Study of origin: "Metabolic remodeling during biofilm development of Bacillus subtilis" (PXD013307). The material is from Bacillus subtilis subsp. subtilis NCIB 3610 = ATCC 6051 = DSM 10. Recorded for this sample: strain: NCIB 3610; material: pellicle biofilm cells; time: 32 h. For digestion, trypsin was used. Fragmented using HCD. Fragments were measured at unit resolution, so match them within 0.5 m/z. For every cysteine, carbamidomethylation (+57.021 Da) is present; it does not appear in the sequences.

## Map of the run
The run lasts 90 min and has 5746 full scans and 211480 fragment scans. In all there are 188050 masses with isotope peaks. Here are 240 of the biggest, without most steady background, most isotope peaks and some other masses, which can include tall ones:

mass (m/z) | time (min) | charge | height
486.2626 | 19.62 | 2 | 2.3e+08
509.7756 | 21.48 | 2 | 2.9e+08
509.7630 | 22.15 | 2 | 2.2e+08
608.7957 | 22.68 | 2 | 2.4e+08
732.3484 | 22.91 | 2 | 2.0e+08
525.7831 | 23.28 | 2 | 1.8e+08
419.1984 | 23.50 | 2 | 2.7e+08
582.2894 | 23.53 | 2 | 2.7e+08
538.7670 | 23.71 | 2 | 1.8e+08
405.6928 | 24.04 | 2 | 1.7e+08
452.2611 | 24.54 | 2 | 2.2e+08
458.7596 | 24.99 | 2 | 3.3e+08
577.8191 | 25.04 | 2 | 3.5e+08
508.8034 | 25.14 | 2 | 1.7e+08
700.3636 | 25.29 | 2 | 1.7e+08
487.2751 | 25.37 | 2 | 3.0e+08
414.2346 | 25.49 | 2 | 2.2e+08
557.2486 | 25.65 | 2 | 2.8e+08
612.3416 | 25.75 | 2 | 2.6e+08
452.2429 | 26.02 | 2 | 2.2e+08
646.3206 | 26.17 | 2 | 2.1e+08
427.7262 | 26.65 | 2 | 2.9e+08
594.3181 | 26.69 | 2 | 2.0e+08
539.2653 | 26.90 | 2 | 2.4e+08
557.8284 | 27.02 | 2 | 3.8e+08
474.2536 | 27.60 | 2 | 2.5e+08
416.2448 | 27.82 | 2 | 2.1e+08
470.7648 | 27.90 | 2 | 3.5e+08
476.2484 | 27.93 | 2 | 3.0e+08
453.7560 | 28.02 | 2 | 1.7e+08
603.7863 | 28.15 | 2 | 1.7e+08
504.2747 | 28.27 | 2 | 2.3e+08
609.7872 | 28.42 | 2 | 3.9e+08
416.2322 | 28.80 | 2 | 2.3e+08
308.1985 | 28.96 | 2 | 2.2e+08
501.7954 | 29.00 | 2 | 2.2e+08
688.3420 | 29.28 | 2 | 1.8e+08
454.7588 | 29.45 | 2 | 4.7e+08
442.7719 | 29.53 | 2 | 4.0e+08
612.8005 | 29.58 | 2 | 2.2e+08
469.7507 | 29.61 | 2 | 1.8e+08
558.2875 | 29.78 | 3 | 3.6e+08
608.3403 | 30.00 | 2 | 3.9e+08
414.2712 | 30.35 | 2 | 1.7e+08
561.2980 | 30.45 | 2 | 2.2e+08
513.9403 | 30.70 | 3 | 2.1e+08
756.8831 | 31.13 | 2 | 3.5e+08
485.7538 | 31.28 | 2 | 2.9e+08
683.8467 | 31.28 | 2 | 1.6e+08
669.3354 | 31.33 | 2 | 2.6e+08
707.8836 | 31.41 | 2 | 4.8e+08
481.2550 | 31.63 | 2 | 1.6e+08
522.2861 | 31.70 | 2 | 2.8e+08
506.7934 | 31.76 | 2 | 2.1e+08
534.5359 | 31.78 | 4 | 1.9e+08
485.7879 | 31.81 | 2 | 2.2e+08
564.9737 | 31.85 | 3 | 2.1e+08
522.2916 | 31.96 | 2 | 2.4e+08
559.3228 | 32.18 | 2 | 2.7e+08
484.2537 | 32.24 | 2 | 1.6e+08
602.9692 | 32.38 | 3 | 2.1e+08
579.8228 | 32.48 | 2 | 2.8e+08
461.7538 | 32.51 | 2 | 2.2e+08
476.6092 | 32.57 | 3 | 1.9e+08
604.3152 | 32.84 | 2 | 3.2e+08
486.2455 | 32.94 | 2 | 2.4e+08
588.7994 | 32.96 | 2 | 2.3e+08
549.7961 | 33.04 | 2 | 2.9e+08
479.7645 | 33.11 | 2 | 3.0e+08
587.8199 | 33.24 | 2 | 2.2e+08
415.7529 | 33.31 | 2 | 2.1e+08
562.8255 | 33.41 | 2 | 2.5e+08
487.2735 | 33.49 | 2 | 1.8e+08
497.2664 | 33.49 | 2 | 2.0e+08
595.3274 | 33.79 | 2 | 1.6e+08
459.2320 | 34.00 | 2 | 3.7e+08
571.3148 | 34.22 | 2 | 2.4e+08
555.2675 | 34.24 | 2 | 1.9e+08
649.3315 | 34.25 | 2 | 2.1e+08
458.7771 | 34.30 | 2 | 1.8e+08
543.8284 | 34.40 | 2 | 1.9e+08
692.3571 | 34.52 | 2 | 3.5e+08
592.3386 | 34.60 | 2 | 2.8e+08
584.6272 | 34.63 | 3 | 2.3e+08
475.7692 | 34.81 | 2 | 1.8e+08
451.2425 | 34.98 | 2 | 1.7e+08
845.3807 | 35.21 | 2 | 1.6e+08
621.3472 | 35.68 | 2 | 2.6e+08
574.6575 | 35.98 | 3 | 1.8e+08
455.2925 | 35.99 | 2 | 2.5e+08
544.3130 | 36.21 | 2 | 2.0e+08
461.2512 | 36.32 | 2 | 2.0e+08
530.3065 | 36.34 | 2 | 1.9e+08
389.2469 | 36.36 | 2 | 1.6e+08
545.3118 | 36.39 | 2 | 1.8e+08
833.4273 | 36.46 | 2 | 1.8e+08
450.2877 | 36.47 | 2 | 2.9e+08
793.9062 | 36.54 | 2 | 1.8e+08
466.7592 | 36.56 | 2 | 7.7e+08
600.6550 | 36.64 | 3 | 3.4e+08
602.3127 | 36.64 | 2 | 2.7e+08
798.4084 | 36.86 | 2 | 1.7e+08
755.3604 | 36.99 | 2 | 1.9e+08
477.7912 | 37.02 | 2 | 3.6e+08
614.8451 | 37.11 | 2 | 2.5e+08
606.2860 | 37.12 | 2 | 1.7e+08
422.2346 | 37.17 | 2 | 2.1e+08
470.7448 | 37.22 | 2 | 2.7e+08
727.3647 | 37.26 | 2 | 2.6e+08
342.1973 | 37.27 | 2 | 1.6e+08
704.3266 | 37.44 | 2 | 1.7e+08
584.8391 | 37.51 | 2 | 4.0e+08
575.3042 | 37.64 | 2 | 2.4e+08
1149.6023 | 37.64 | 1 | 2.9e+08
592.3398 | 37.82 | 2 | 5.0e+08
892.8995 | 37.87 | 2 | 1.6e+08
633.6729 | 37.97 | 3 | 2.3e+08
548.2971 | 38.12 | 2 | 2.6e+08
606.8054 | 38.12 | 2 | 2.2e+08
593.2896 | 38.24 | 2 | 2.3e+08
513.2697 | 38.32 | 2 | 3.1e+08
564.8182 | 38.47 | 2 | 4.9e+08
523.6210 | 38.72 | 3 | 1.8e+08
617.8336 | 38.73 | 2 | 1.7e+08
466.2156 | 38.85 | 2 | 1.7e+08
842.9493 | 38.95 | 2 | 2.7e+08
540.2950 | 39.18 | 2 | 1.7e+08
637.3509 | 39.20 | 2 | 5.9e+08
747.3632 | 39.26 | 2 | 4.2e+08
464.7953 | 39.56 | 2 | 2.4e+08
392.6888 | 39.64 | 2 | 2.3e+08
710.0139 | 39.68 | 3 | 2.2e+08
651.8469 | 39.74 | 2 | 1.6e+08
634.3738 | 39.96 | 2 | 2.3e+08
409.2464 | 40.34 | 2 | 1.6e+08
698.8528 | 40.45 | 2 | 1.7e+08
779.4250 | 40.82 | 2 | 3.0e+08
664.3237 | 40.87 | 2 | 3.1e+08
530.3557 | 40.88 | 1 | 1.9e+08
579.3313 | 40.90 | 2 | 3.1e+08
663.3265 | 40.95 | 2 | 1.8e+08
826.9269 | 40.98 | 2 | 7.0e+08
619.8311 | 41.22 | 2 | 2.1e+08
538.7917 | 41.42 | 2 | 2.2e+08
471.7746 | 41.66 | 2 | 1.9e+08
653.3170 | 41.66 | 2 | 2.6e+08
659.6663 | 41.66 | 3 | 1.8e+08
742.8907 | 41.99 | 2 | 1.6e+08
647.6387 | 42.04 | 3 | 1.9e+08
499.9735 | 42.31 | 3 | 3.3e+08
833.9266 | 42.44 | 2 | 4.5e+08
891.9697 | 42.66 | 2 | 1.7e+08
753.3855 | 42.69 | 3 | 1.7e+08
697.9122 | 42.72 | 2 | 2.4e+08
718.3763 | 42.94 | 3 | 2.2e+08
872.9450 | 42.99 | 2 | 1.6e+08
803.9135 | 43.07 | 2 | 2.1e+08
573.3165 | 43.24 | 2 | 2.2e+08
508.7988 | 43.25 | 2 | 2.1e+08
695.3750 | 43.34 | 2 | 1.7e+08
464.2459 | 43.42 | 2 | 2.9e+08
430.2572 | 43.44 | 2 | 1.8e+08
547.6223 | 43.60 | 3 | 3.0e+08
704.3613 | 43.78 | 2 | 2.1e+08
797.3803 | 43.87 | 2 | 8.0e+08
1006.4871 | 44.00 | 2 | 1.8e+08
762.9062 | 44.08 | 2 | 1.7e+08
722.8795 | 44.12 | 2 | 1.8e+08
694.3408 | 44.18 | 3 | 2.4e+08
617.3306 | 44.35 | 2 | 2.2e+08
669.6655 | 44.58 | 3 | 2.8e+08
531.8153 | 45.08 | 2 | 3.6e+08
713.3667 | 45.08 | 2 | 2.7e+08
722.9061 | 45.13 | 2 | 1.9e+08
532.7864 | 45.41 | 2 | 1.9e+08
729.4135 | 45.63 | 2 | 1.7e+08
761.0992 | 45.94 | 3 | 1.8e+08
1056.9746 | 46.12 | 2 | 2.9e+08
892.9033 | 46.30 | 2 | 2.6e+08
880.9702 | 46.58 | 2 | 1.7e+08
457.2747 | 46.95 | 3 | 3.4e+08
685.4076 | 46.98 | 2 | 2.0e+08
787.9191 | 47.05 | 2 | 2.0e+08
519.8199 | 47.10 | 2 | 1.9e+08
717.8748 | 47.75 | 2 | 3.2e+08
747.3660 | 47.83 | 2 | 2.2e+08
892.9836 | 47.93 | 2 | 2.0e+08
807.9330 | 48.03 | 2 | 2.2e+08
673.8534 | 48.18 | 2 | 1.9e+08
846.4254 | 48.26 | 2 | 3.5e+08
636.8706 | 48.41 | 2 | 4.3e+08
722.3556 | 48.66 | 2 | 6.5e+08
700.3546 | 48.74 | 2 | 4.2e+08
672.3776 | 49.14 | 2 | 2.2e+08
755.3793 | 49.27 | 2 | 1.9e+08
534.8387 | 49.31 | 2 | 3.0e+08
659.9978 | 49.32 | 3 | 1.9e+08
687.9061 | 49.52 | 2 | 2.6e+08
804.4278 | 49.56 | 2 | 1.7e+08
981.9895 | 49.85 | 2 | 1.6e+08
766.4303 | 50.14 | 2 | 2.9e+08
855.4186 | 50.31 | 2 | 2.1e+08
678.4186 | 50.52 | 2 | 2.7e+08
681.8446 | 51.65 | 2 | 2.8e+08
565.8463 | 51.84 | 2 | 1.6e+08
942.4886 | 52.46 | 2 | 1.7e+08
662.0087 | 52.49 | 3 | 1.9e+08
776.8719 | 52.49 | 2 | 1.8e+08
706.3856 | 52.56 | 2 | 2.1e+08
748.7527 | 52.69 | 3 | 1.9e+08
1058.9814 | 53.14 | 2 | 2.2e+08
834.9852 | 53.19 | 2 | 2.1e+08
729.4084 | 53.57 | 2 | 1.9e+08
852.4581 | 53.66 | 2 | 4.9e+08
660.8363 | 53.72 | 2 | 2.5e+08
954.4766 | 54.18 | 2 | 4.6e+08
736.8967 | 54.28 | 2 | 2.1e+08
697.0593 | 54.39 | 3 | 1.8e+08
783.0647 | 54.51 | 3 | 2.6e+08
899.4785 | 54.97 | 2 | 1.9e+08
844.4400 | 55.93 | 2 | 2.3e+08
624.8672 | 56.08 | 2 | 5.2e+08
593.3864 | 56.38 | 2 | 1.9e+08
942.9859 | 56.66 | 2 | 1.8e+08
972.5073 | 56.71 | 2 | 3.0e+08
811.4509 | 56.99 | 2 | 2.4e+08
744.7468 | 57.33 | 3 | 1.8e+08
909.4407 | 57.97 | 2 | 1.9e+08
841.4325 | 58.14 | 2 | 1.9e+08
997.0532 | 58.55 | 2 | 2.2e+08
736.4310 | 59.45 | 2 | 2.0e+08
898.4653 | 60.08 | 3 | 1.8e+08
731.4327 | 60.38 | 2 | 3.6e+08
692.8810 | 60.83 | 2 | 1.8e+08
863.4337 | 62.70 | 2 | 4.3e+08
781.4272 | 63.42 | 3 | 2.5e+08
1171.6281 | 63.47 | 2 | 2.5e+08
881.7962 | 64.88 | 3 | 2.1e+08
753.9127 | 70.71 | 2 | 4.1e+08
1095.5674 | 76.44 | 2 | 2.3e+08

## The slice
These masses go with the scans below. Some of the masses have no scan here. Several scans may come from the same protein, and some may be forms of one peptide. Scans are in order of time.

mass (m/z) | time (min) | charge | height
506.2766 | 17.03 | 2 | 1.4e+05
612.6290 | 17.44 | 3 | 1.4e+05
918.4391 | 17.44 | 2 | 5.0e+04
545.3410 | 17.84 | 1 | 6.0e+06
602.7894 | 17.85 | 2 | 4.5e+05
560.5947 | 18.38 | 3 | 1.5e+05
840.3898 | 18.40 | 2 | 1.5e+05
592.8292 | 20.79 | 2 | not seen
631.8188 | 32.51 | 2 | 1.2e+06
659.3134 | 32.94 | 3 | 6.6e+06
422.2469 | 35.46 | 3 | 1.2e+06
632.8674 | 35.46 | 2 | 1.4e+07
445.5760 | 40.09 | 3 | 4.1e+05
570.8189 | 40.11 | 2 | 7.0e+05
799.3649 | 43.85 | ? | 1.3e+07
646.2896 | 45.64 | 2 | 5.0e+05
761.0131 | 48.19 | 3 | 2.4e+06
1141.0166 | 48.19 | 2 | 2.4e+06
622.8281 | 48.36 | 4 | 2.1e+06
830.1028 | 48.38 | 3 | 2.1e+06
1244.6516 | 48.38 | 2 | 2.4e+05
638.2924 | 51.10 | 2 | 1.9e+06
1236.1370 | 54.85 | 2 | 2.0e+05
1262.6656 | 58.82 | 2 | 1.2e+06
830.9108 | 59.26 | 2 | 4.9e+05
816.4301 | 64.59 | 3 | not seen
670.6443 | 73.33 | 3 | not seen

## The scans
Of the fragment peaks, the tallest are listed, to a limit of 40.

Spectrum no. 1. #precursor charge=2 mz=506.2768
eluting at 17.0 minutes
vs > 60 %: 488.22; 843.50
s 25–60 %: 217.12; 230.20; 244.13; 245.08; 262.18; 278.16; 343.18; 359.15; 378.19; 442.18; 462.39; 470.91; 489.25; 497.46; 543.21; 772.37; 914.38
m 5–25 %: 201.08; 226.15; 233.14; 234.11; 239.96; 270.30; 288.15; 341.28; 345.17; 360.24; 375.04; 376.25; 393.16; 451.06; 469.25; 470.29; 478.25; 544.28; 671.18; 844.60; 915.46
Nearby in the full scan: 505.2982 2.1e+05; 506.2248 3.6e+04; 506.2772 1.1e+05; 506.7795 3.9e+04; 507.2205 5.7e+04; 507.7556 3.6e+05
First choice: PAATQPTTPK - 99%
From: SPbeta prophage-derived endonuclease YokF (yokF, O32001)
Ions assigned: 244.13 y2; 345.17 y3; 543.21 y5; 671.18 y6; 772.37 y7; 843.50 y8; 914.38 y9; 239.96 b3; 341.28 b4; 469.25 b5; 226.15 y2-18; 451.06 b5-18; 497.46 prec-18^2; 544.28 y5 iso1; 844.60 y8 iso1; 915.46 y9 iso1

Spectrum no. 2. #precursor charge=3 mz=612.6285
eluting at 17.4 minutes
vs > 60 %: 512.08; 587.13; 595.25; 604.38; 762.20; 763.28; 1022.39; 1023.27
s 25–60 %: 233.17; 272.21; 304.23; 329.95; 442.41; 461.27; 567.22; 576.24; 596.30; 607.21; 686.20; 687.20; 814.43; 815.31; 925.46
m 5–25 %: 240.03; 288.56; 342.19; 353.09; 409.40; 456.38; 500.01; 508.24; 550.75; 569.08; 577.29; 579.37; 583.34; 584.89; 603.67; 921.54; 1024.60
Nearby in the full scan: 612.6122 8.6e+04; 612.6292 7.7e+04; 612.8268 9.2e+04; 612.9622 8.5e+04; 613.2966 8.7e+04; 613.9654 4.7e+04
First choice: KPNSCVQPYGEDASKR - 99%
From: SPbeta prophage-derived endonuclease YokF (yokF, O32001) (or a close relative)
Ions assigned: 461.27 y4; 576.24 y5; 288.56 y5^2; 353.09 y6^2; 762.20 y7; 925.46 y8; 1022.39 y9; 512.08 y9^2; 587.13 b5; 686.20 b6; 814.43 b7; 456.38 b8^2; 569.08 b5-18; 815.31 b7 iso1; 1023.27 y9 iso1

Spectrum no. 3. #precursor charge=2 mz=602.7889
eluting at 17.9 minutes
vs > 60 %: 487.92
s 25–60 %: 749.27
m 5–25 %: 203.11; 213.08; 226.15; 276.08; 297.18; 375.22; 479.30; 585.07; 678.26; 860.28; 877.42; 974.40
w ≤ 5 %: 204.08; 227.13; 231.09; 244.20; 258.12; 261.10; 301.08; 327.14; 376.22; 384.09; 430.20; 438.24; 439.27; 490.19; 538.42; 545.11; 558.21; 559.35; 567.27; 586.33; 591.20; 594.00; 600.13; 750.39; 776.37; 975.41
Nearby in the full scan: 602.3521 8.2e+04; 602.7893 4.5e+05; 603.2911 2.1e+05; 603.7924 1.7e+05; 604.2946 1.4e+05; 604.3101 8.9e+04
First choice: ETPQASTDVEK - 99%
From: SPbeta prophage-derived endonuclease YokF (yokF, O32001)
Ions assigned: 276.08 y2; 490.19 y4; 591.20 y5; 678.26 y6; 749.27 y7; 877.42 y8; 974.40 y9; 487.92 y9^2; 231.09 b2; 258.12 y2-18; 860.28 y8-17; 213.08 b2-18; 438.24 b4-18; 203.11 a2; 750.39 y7 iso1; 975.41 y9 iso1

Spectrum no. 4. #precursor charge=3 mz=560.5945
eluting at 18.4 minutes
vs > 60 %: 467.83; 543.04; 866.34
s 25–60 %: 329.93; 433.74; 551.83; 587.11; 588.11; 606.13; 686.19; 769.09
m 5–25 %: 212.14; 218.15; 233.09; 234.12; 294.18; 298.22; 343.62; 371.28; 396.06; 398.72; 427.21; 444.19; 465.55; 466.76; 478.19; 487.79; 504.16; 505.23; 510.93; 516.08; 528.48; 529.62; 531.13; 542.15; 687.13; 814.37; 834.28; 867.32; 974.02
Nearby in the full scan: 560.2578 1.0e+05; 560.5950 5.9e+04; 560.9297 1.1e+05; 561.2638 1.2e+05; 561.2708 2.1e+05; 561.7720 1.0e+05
Compared with scan 2, this peptide measures about 156.10 Da lighter. The peaks in common include that scan's b5, b6 and b7. Shifted by that mass, divided by the ion's charge: that scan's y7 to 606.13 (y6 here), y8 to 769.09 (y7 here), y9 to 866.34 (y8 here), y9^2 to 433.74 (y8^2 here).
First choice: KPNSCVQPYGEDASK - 99%
From: SPbeta prophage-derived endonuclease YokF (yokF, O32001) (or a close relative)
Ions assigned: 234.12 y2; 606.13 y6; 769.09 y7; 866.34 y8; 433.74 y8^2; 427.21 b4; 587.11 b5; 294.18 b5^2; 686.19 b6; 343.62 b6^2; 814.37 b7; 531.13 y5-18; 398.72 b7-18^2; 687.13 b6 iso1; 867.32 y8 iso1

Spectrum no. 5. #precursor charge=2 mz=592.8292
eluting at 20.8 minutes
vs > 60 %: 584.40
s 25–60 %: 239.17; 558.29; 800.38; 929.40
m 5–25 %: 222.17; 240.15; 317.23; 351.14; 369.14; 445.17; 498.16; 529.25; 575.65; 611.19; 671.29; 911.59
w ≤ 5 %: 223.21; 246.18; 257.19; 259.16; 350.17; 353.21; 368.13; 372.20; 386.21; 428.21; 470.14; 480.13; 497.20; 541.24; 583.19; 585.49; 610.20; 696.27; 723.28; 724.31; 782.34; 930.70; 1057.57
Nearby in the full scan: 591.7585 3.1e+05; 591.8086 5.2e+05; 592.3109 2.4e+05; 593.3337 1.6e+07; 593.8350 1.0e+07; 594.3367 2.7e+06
First choice: no reliable match

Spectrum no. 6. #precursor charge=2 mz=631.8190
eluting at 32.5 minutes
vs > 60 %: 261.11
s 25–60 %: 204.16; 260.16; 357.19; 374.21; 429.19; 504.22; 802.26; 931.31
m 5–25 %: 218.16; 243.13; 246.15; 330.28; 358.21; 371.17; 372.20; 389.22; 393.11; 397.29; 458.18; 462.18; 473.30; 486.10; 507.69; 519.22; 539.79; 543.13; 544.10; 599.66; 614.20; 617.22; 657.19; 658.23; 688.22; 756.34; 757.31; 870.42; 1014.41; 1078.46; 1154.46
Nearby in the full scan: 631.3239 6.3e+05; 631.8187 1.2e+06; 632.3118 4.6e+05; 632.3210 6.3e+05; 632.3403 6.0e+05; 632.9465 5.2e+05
First choice: IAM[+15.9949]ENAIDELK - 99%
From: 5-amino-6-(5-phospho-D-ribitylamino)uracil phosphatase YwtE (ywtE, P96741)
Ions assigned: 260.16 y2; 389.22 y3; 504.22 y4; 617.22 y5; 688.22 y6; 802.26 y7; 931.31 y8; 1078.46 y9; 539.79 y9^2; 243.13 y2-17; 371.17 y3-18; 486.10 y4-18

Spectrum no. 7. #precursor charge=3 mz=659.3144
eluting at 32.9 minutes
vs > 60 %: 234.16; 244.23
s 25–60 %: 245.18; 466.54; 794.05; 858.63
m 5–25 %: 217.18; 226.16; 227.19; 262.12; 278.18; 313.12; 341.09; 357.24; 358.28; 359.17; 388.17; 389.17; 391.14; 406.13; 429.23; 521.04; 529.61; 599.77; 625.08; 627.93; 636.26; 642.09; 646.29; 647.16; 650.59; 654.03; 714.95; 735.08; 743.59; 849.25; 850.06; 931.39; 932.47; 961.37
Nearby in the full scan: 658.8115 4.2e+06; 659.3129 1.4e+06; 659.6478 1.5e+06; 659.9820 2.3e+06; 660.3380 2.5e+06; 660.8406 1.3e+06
First choice: no peptide assigned

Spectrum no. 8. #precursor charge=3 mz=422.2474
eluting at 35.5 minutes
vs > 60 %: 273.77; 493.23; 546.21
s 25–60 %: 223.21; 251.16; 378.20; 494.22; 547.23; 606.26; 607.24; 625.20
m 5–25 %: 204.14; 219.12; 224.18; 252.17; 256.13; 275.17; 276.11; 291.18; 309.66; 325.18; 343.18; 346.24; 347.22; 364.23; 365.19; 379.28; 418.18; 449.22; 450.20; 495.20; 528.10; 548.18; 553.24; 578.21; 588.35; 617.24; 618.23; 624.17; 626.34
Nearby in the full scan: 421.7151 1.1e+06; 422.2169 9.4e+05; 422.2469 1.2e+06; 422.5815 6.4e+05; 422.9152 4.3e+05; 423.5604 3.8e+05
First choice: HIIEILPASSGK - 99%
From: 5-amino-6-(5-phospho-D-ribitylamino)uracil phosphatase YwtE (ywtE, P96741)
Ions assigned: 204.14 y2; 291.18 y3; 378.20 y4; 449.22 y5; 546.21 y6; 273.77 y6^2; 251.16 b2; 364.23 b3; 493.23 b4; 606.26 b5; 346.24 b3-18; 588.35 b5-18; 223.21 a2; 379.28 y4 iso1; 450.20 y5 iso1; 547.23 y6 iso1

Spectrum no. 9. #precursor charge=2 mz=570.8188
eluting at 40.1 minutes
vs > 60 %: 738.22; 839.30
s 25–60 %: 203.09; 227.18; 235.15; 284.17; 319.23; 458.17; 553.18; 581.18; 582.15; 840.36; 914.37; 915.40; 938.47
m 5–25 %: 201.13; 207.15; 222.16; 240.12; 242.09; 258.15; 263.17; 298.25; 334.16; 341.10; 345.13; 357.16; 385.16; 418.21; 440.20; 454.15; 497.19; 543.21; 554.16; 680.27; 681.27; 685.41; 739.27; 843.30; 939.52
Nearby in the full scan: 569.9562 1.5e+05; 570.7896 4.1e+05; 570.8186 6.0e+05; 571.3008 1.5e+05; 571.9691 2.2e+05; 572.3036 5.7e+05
First choice: LLAYVYVDGK - 99%
From: SPbeta prophage-derived endonuclease YokF (yokF, O32001) (or a close relative)
Ions assigned: 319.23 y3; 418.21 y4; 581.18 y5; 680.27 y6; 843.30 y7; 914.37 y8; 458.17 y8^2; 227.18 b2; 298.25 b3; 915.40 y8 iso1

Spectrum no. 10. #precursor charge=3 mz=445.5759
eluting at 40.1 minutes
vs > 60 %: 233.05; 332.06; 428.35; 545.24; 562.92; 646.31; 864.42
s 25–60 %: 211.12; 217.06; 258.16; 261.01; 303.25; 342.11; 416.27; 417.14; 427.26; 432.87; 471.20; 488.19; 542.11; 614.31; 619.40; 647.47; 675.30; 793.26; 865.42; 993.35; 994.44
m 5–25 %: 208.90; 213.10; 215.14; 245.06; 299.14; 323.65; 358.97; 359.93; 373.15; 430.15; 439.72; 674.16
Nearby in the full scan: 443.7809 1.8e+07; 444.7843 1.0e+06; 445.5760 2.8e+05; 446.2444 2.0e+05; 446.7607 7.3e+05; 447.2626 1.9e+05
First choice: PIMEAFTELKR - 99%
From: Uncharacterized protein YpjB (ypjB, P54393)
Ions assigned: 303.25 y2; 416.27 y3; 545.24 y4; 646.31 y5; 323.65 y5^2; 793.26 y6; 864.42 y7; 432.87 y7^2; 993.35 y8; 332.06 y8^3; 562.92 y9^2; 619.40 y10^2; 211.12 b2; 342.11 b3; 471.20 b4; 542.11 b5; 488.19 y8-18^2; 439.72 prec-18^3; 647.47 y5 iso1; 865.42 y7 iso1

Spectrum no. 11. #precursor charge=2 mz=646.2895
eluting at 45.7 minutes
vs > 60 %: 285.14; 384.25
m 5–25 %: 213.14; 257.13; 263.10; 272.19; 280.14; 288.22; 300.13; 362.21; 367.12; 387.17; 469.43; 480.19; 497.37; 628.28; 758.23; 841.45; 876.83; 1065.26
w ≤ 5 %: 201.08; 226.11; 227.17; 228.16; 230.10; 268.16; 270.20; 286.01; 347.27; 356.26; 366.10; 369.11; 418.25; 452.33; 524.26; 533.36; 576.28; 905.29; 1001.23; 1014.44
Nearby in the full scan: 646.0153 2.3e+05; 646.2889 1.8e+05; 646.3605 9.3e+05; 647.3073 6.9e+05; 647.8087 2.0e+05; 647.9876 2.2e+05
First choice: LLCFSFDM[+15.9949]DK - 90%
From: 5-amino-6-(5-phospho-D-ribitylamino)uracil phosphatase YwtE (ywtE, P96741)
Ions assigned: 758.23 y6; 905.29 y7; 1065.26 y8; 387.17 b3; 369.11 b3-18

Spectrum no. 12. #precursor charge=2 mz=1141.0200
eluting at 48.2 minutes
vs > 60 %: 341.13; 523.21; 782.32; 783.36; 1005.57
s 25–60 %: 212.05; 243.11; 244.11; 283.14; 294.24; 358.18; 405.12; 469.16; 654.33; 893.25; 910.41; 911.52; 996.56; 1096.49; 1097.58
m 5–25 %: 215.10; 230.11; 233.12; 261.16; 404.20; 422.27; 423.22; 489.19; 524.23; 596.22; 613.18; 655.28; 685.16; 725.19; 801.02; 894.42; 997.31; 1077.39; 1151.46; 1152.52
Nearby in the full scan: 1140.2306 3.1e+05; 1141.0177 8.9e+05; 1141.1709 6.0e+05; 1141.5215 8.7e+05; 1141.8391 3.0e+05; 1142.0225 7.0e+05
First choice: SANPNEQTDDLWQGAMTQFK - 99%
From: 5-amino-6-(5-phospho-D-ribitylamino)uracil phosphatase YwtE (ywtE, P96741)
Ions assigned: 294.24 y2; 422.27 y3; 523.21 y4; 654.33 y5; 725.19 y6; 782.32 y7; 910.41 y8; 1096.49 y9; 1097.58 y19^2; 613.18 b6; 404.20 y3-18; 405.12 y3-17; 596.22 b6-17; 524.23 y4 iso1; 655.28 y5 iso1; 783.36 y7 iso1

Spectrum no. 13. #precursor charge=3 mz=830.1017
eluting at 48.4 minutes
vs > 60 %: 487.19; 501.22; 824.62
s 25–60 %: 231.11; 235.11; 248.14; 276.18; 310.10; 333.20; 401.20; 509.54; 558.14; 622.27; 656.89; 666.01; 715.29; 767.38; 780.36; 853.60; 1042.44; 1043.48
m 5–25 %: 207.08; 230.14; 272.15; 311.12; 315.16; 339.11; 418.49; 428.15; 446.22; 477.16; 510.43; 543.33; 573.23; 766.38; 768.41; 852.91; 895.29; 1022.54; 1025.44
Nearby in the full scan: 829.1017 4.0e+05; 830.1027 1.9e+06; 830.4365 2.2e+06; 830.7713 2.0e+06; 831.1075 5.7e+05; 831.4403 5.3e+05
First choice: QFGIKPIPHIESVFDGGENIYK - 90%
From: 5-amino-6-(5-phospho-D-ribitylamino)uracil phosphatase YwtE (ywtE, P96741)
Ions assigned: 310.10 y2; 780.36 y7; 895.29 y8; 1042.44 y9; 852.91 y15^2; 276.18 b2; 333.20 b3; 446.22 b4; 1025.44 y9-17; 315.16 b3-18; 428.15 b4-18; 766.38 b7-18; 767.38 b7-17; 248.14 a2; 768.41 b7-17 iso1; 1043.48 y9 iso1

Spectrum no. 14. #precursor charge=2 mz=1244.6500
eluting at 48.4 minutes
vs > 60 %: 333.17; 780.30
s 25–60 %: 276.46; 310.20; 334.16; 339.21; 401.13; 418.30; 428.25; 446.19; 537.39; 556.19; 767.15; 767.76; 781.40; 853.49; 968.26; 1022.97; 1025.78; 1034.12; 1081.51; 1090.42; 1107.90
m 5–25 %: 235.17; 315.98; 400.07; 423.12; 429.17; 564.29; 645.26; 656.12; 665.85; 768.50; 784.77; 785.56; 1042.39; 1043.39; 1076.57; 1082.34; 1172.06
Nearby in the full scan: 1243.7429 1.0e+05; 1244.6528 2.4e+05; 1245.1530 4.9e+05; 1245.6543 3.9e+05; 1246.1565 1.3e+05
The same neutral mass as scan 13, at another charge and at about the same time. Recurring here: scan 13's b3, b4, y2, y7 and y9.
First choice: QFGIKPIPHIESVFDGGENIYK - 99%
From: 5-amino-6-(5-phospho-D-ribitylamino)uracil phosphatase YwtE (ywtE, P96741)
Ions assigned: 310.20 y2; 423.12 y3; 537.39 y4; 780.30 y7; 1042.39 y9; 333.17 b3; 446.19 b4; 784.77 b7; 315.98 b3-17; 428.25 b4-18; 418.30 a4; 781.40 y7 iso1

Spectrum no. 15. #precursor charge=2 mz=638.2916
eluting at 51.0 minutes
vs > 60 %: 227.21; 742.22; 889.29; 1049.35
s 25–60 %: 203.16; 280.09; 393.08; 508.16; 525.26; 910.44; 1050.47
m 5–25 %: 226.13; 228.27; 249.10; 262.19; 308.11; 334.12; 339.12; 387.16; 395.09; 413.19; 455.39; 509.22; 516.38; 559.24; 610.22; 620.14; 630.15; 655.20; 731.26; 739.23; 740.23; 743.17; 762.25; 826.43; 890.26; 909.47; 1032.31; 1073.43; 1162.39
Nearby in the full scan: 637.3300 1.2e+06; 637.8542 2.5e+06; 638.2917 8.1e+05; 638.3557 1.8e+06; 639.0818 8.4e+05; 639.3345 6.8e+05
Compared with scan 11, this peptide measures about 16.00 Da lighter. Shared peaks include scan 11's b3. Shifted by that mass: scan 11's y6 to 742.22, y7 to 889.29, y8 to 1049.35.
First choice: LLCFSFDMDK - 99%
From: 5-amino-6-(5-phospho-D-ribitylamino)uracil phosphatase YwtE (ywtE, P96741)
Ions assigned: 262.19 y2; 393.08 y3; 508.16 y4; 655.20 y5; 742.22 y6; 889.29 y7; 1049.35 y8; 525.26 y8^2; 1162.39 y9; 227.21 b2; 387.16 b3; 1032.31 y8-17; 743.17 y6 iso1; 890.26 y7 iso1; 1050.47 y8 iso1

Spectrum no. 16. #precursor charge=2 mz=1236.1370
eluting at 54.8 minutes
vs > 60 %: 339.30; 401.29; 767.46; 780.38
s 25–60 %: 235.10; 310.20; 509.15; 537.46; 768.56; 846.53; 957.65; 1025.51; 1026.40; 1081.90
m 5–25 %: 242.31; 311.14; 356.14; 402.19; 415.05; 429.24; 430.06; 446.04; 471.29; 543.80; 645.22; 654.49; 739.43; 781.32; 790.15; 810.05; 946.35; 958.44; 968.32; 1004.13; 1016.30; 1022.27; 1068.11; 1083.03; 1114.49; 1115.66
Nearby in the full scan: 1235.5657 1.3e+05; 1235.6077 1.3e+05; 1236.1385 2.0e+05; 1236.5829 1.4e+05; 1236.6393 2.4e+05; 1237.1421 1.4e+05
Compared with scan 13, the neutral mass is about 17.02 Da lighter. Recurring here: that scan's y2 and y7. Moved by the same mass: scan 13's b4 to 429.24.
First choice: [-17.0265]-QFGIKPIPHIESVFDGGENIYK - 90%
From: 5-amino-6-(5-phospho-D-ribitylamino)uracil phosphatase YwtE (ywtE, P96741)
Ions assigned: 310.20 y2; 537.46 y4; 780.38 y7; 1022.27 y18^2; 429.24 b4; 654.49 b6; 767.46 b7; 1081.90 b20^2; 846.53 b8-18; 401.29 a4; 739.43 a7; 768.56 b7 iso1; 781.32 y7 iso1

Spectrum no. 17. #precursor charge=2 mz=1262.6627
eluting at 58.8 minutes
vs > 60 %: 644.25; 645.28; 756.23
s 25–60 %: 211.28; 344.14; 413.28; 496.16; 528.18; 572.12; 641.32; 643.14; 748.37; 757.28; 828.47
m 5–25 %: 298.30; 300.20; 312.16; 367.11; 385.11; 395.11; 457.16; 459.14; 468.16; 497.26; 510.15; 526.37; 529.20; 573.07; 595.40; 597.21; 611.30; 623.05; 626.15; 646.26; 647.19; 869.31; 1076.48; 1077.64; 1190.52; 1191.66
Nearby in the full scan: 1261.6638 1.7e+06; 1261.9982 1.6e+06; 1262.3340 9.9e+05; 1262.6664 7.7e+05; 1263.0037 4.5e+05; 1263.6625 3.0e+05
First choice: ALLDDLDIPIIAANGGTIHDTGYR - 99%
From: 5-amino-6-(5-phospho-D-ribitylamino)uracil phosphatase YwtE (ywtE, P96741)
Ions assigned: 496.16 y4; 611.30 y5; 748.37 y6; 1076.48 y10; 1190.52 y11; 828.47 y16^2; 298.30 b3; 413.28 b4; 528.18 b5; 641.32 b6; 756.23 b7; 869.31 b8; 510.15 b5-18; 385.11 a4; 395.11 y3 or b4-18; 529.20 b5 iso1; 757.28 b7 iso1

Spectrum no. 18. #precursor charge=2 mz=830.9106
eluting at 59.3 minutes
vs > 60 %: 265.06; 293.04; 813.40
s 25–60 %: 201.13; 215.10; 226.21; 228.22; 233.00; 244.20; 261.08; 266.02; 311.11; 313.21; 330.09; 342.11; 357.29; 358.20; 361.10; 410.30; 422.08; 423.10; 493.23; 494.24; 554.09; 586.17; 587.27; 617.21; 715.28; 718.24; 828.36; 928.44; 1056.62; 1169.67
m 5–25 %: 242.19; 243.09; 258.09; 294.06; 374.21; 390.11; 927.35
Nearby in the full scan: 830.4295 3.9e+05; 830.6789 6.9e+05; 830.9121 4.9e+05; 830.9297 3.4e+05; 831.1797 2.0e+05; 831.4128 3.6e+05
First choice: YEEALQVLEYFEK - 99%
From: Uncharacterized protein YpjB (ypjB, P54393)
Ions assigned: 423.10 y3; 586.17 y4; 715.28 y5; 828.36 y6; 927.35 y7; 293.04 b2; 422.08 b3; 493.23 b4; 258.09 y2-18; 928.44 b8-18; 265.06 a2

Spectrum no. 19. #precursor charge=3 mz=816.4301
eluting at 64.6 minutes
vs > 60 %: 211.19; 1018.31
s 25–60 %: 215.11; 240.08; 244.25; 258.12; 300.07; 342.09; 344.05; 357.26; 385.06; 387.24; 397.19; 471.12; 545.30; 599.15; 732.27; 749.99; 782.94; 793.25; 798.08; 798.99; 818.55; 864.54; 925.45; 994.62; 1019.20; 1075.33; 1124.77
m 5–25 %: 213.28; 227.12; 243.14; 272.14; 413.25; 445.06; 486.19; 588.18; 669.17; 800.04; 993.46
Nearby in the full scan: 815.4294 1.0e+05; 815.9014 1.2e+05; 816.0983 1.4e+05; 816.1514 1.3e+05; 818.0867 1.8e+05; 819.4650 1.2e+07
Against scan 10, this peptide measures about 1112.56 Da heavier. Shared peaks include scan 10's y4, y6, y7 and y8.
First choice: SDPLWGSLEKPIMEAFTELKR - 90%
From: Uncharacterized protein YpjB (ypjB, P54393)
Ions assigned: 545.30 y4; 793.25 y6; 397.19 y6^2; 864.54 y7; 993.46 y8; 1124.77 y9; 732.27 y12^2; 925.45 y16^2; 1018.31 y17^2; 300.07 b3; 413.25 b4; 599.15 b5; 272.14 a3

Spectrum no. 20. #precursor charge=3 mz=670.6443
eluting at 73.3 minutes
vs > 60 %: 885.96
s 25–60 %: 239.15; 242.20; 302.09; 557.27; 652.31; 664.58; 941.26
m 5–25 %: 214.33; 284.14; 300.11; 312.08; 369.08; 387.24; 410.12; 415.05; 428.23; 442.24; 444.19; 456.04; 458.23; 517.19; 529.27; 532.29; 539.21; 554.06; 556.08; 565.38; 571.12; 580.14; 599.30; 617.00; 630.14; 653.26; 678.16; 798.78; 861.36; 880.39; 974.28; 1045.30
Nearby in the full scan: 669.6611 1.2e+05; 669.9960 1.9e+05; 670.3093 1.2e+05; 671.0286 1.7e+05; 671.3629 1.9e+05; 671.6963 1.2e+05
First choice: no confident match

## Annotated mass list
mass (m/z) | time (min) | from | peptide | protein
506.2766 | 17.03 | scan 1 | PAATQPTTPK | yokF
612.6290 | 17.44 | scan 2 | KPNSCVQPYGEDASKR | yokF (or a close relative)
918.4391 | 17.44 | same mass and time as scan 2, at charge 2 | KPNSCVQPYGEDASKR | yokF (or a close relative)
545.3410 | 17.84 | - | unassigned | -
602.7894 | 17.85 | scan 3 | ETPQASTDVEK | yokF
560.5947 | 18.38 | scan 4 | KPNSCVQPYGEDASK | yokF (or a close relative)
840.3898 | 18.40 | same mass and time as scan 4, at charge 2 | KPNSCVQPYGEDASK | yokF (or a close relative)
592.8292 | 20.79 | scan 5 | unassigned | -
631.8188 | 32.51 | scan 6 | IAM[+15.9949]ENAIDELK | ywtE
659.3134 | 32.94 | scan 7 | unassigned | -
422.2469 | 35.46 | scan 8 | HIIEILPASSGK | ywtE
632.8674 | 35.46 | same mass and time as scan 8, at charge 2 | HIIEILPASSGK | ywtE
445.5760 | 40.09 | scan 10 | PIMEAFTELKR | ypjB
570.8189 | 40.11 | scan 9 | LLAYVYVDGK | yokF (or a close relative)
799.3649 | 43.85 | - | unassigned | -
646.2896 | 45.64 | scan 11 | LLCFSFDM[+15.9949]DK | ywtE
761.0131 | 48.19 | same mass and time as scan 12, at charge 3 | SANPNEQTDDLWQGAMTQFK | ywtE
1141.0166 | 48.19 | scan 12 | SANPNEQTDDLWQGAMTQFK | ywtE
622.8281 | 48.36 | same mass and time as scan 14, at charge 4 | QFGIKPIPHIESVFDGGENIYK | ywtE
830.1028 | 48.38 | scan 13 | QFGIKPIPHIESVFDGGENIYK | ywtE
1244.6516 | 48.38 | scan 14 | QFGIKPIPHIESVFDGGENIYK | ywtE
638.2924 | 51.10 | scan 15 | LLCFSFDMDK | ywtE
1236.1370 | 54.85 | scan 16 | [-17.0265]-QFGIKPIPHIESVFDGGENIYK | ywtE
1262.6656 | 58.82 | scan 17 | ALLDDLDIPIIAANGGTIHDTGYR | ywtE
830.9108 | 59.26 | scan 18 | YEEALQVLEYFEK | ypjB
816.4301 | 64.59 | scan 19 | SDPLWGSLEKPIMEAFTELKR | ypjB
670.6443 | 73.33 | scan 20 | unassigned | -

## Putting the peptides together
- Scans 1, 2, 3, 4 and 9: 5 peptides of SPbeta prophage-derived endonuclease YokF (yokF, O32001). These scans cover residues 33-43, 104-119, 145-154 and 227-236 of its 296 residues. 3 of the peptides could also come from a close relative.
- Scans 6, 8, 11, 12, 13, 14, 15, 16 and 17: 6 peptides of 5-amino-6-(5-phospho-D-ribitylamino)uracil phosphatase YwtE (ywtE, P96741). These scans cover residues 50-73, 126-177, 199-210 and 248-258 of its 286 residues.
- Scans 10, 18 and 19: 3 peptides of Uncharacterized protein YpjB (ypjB, P54393). These scans cover residues 47-59 and 120-140 of its 264 residues.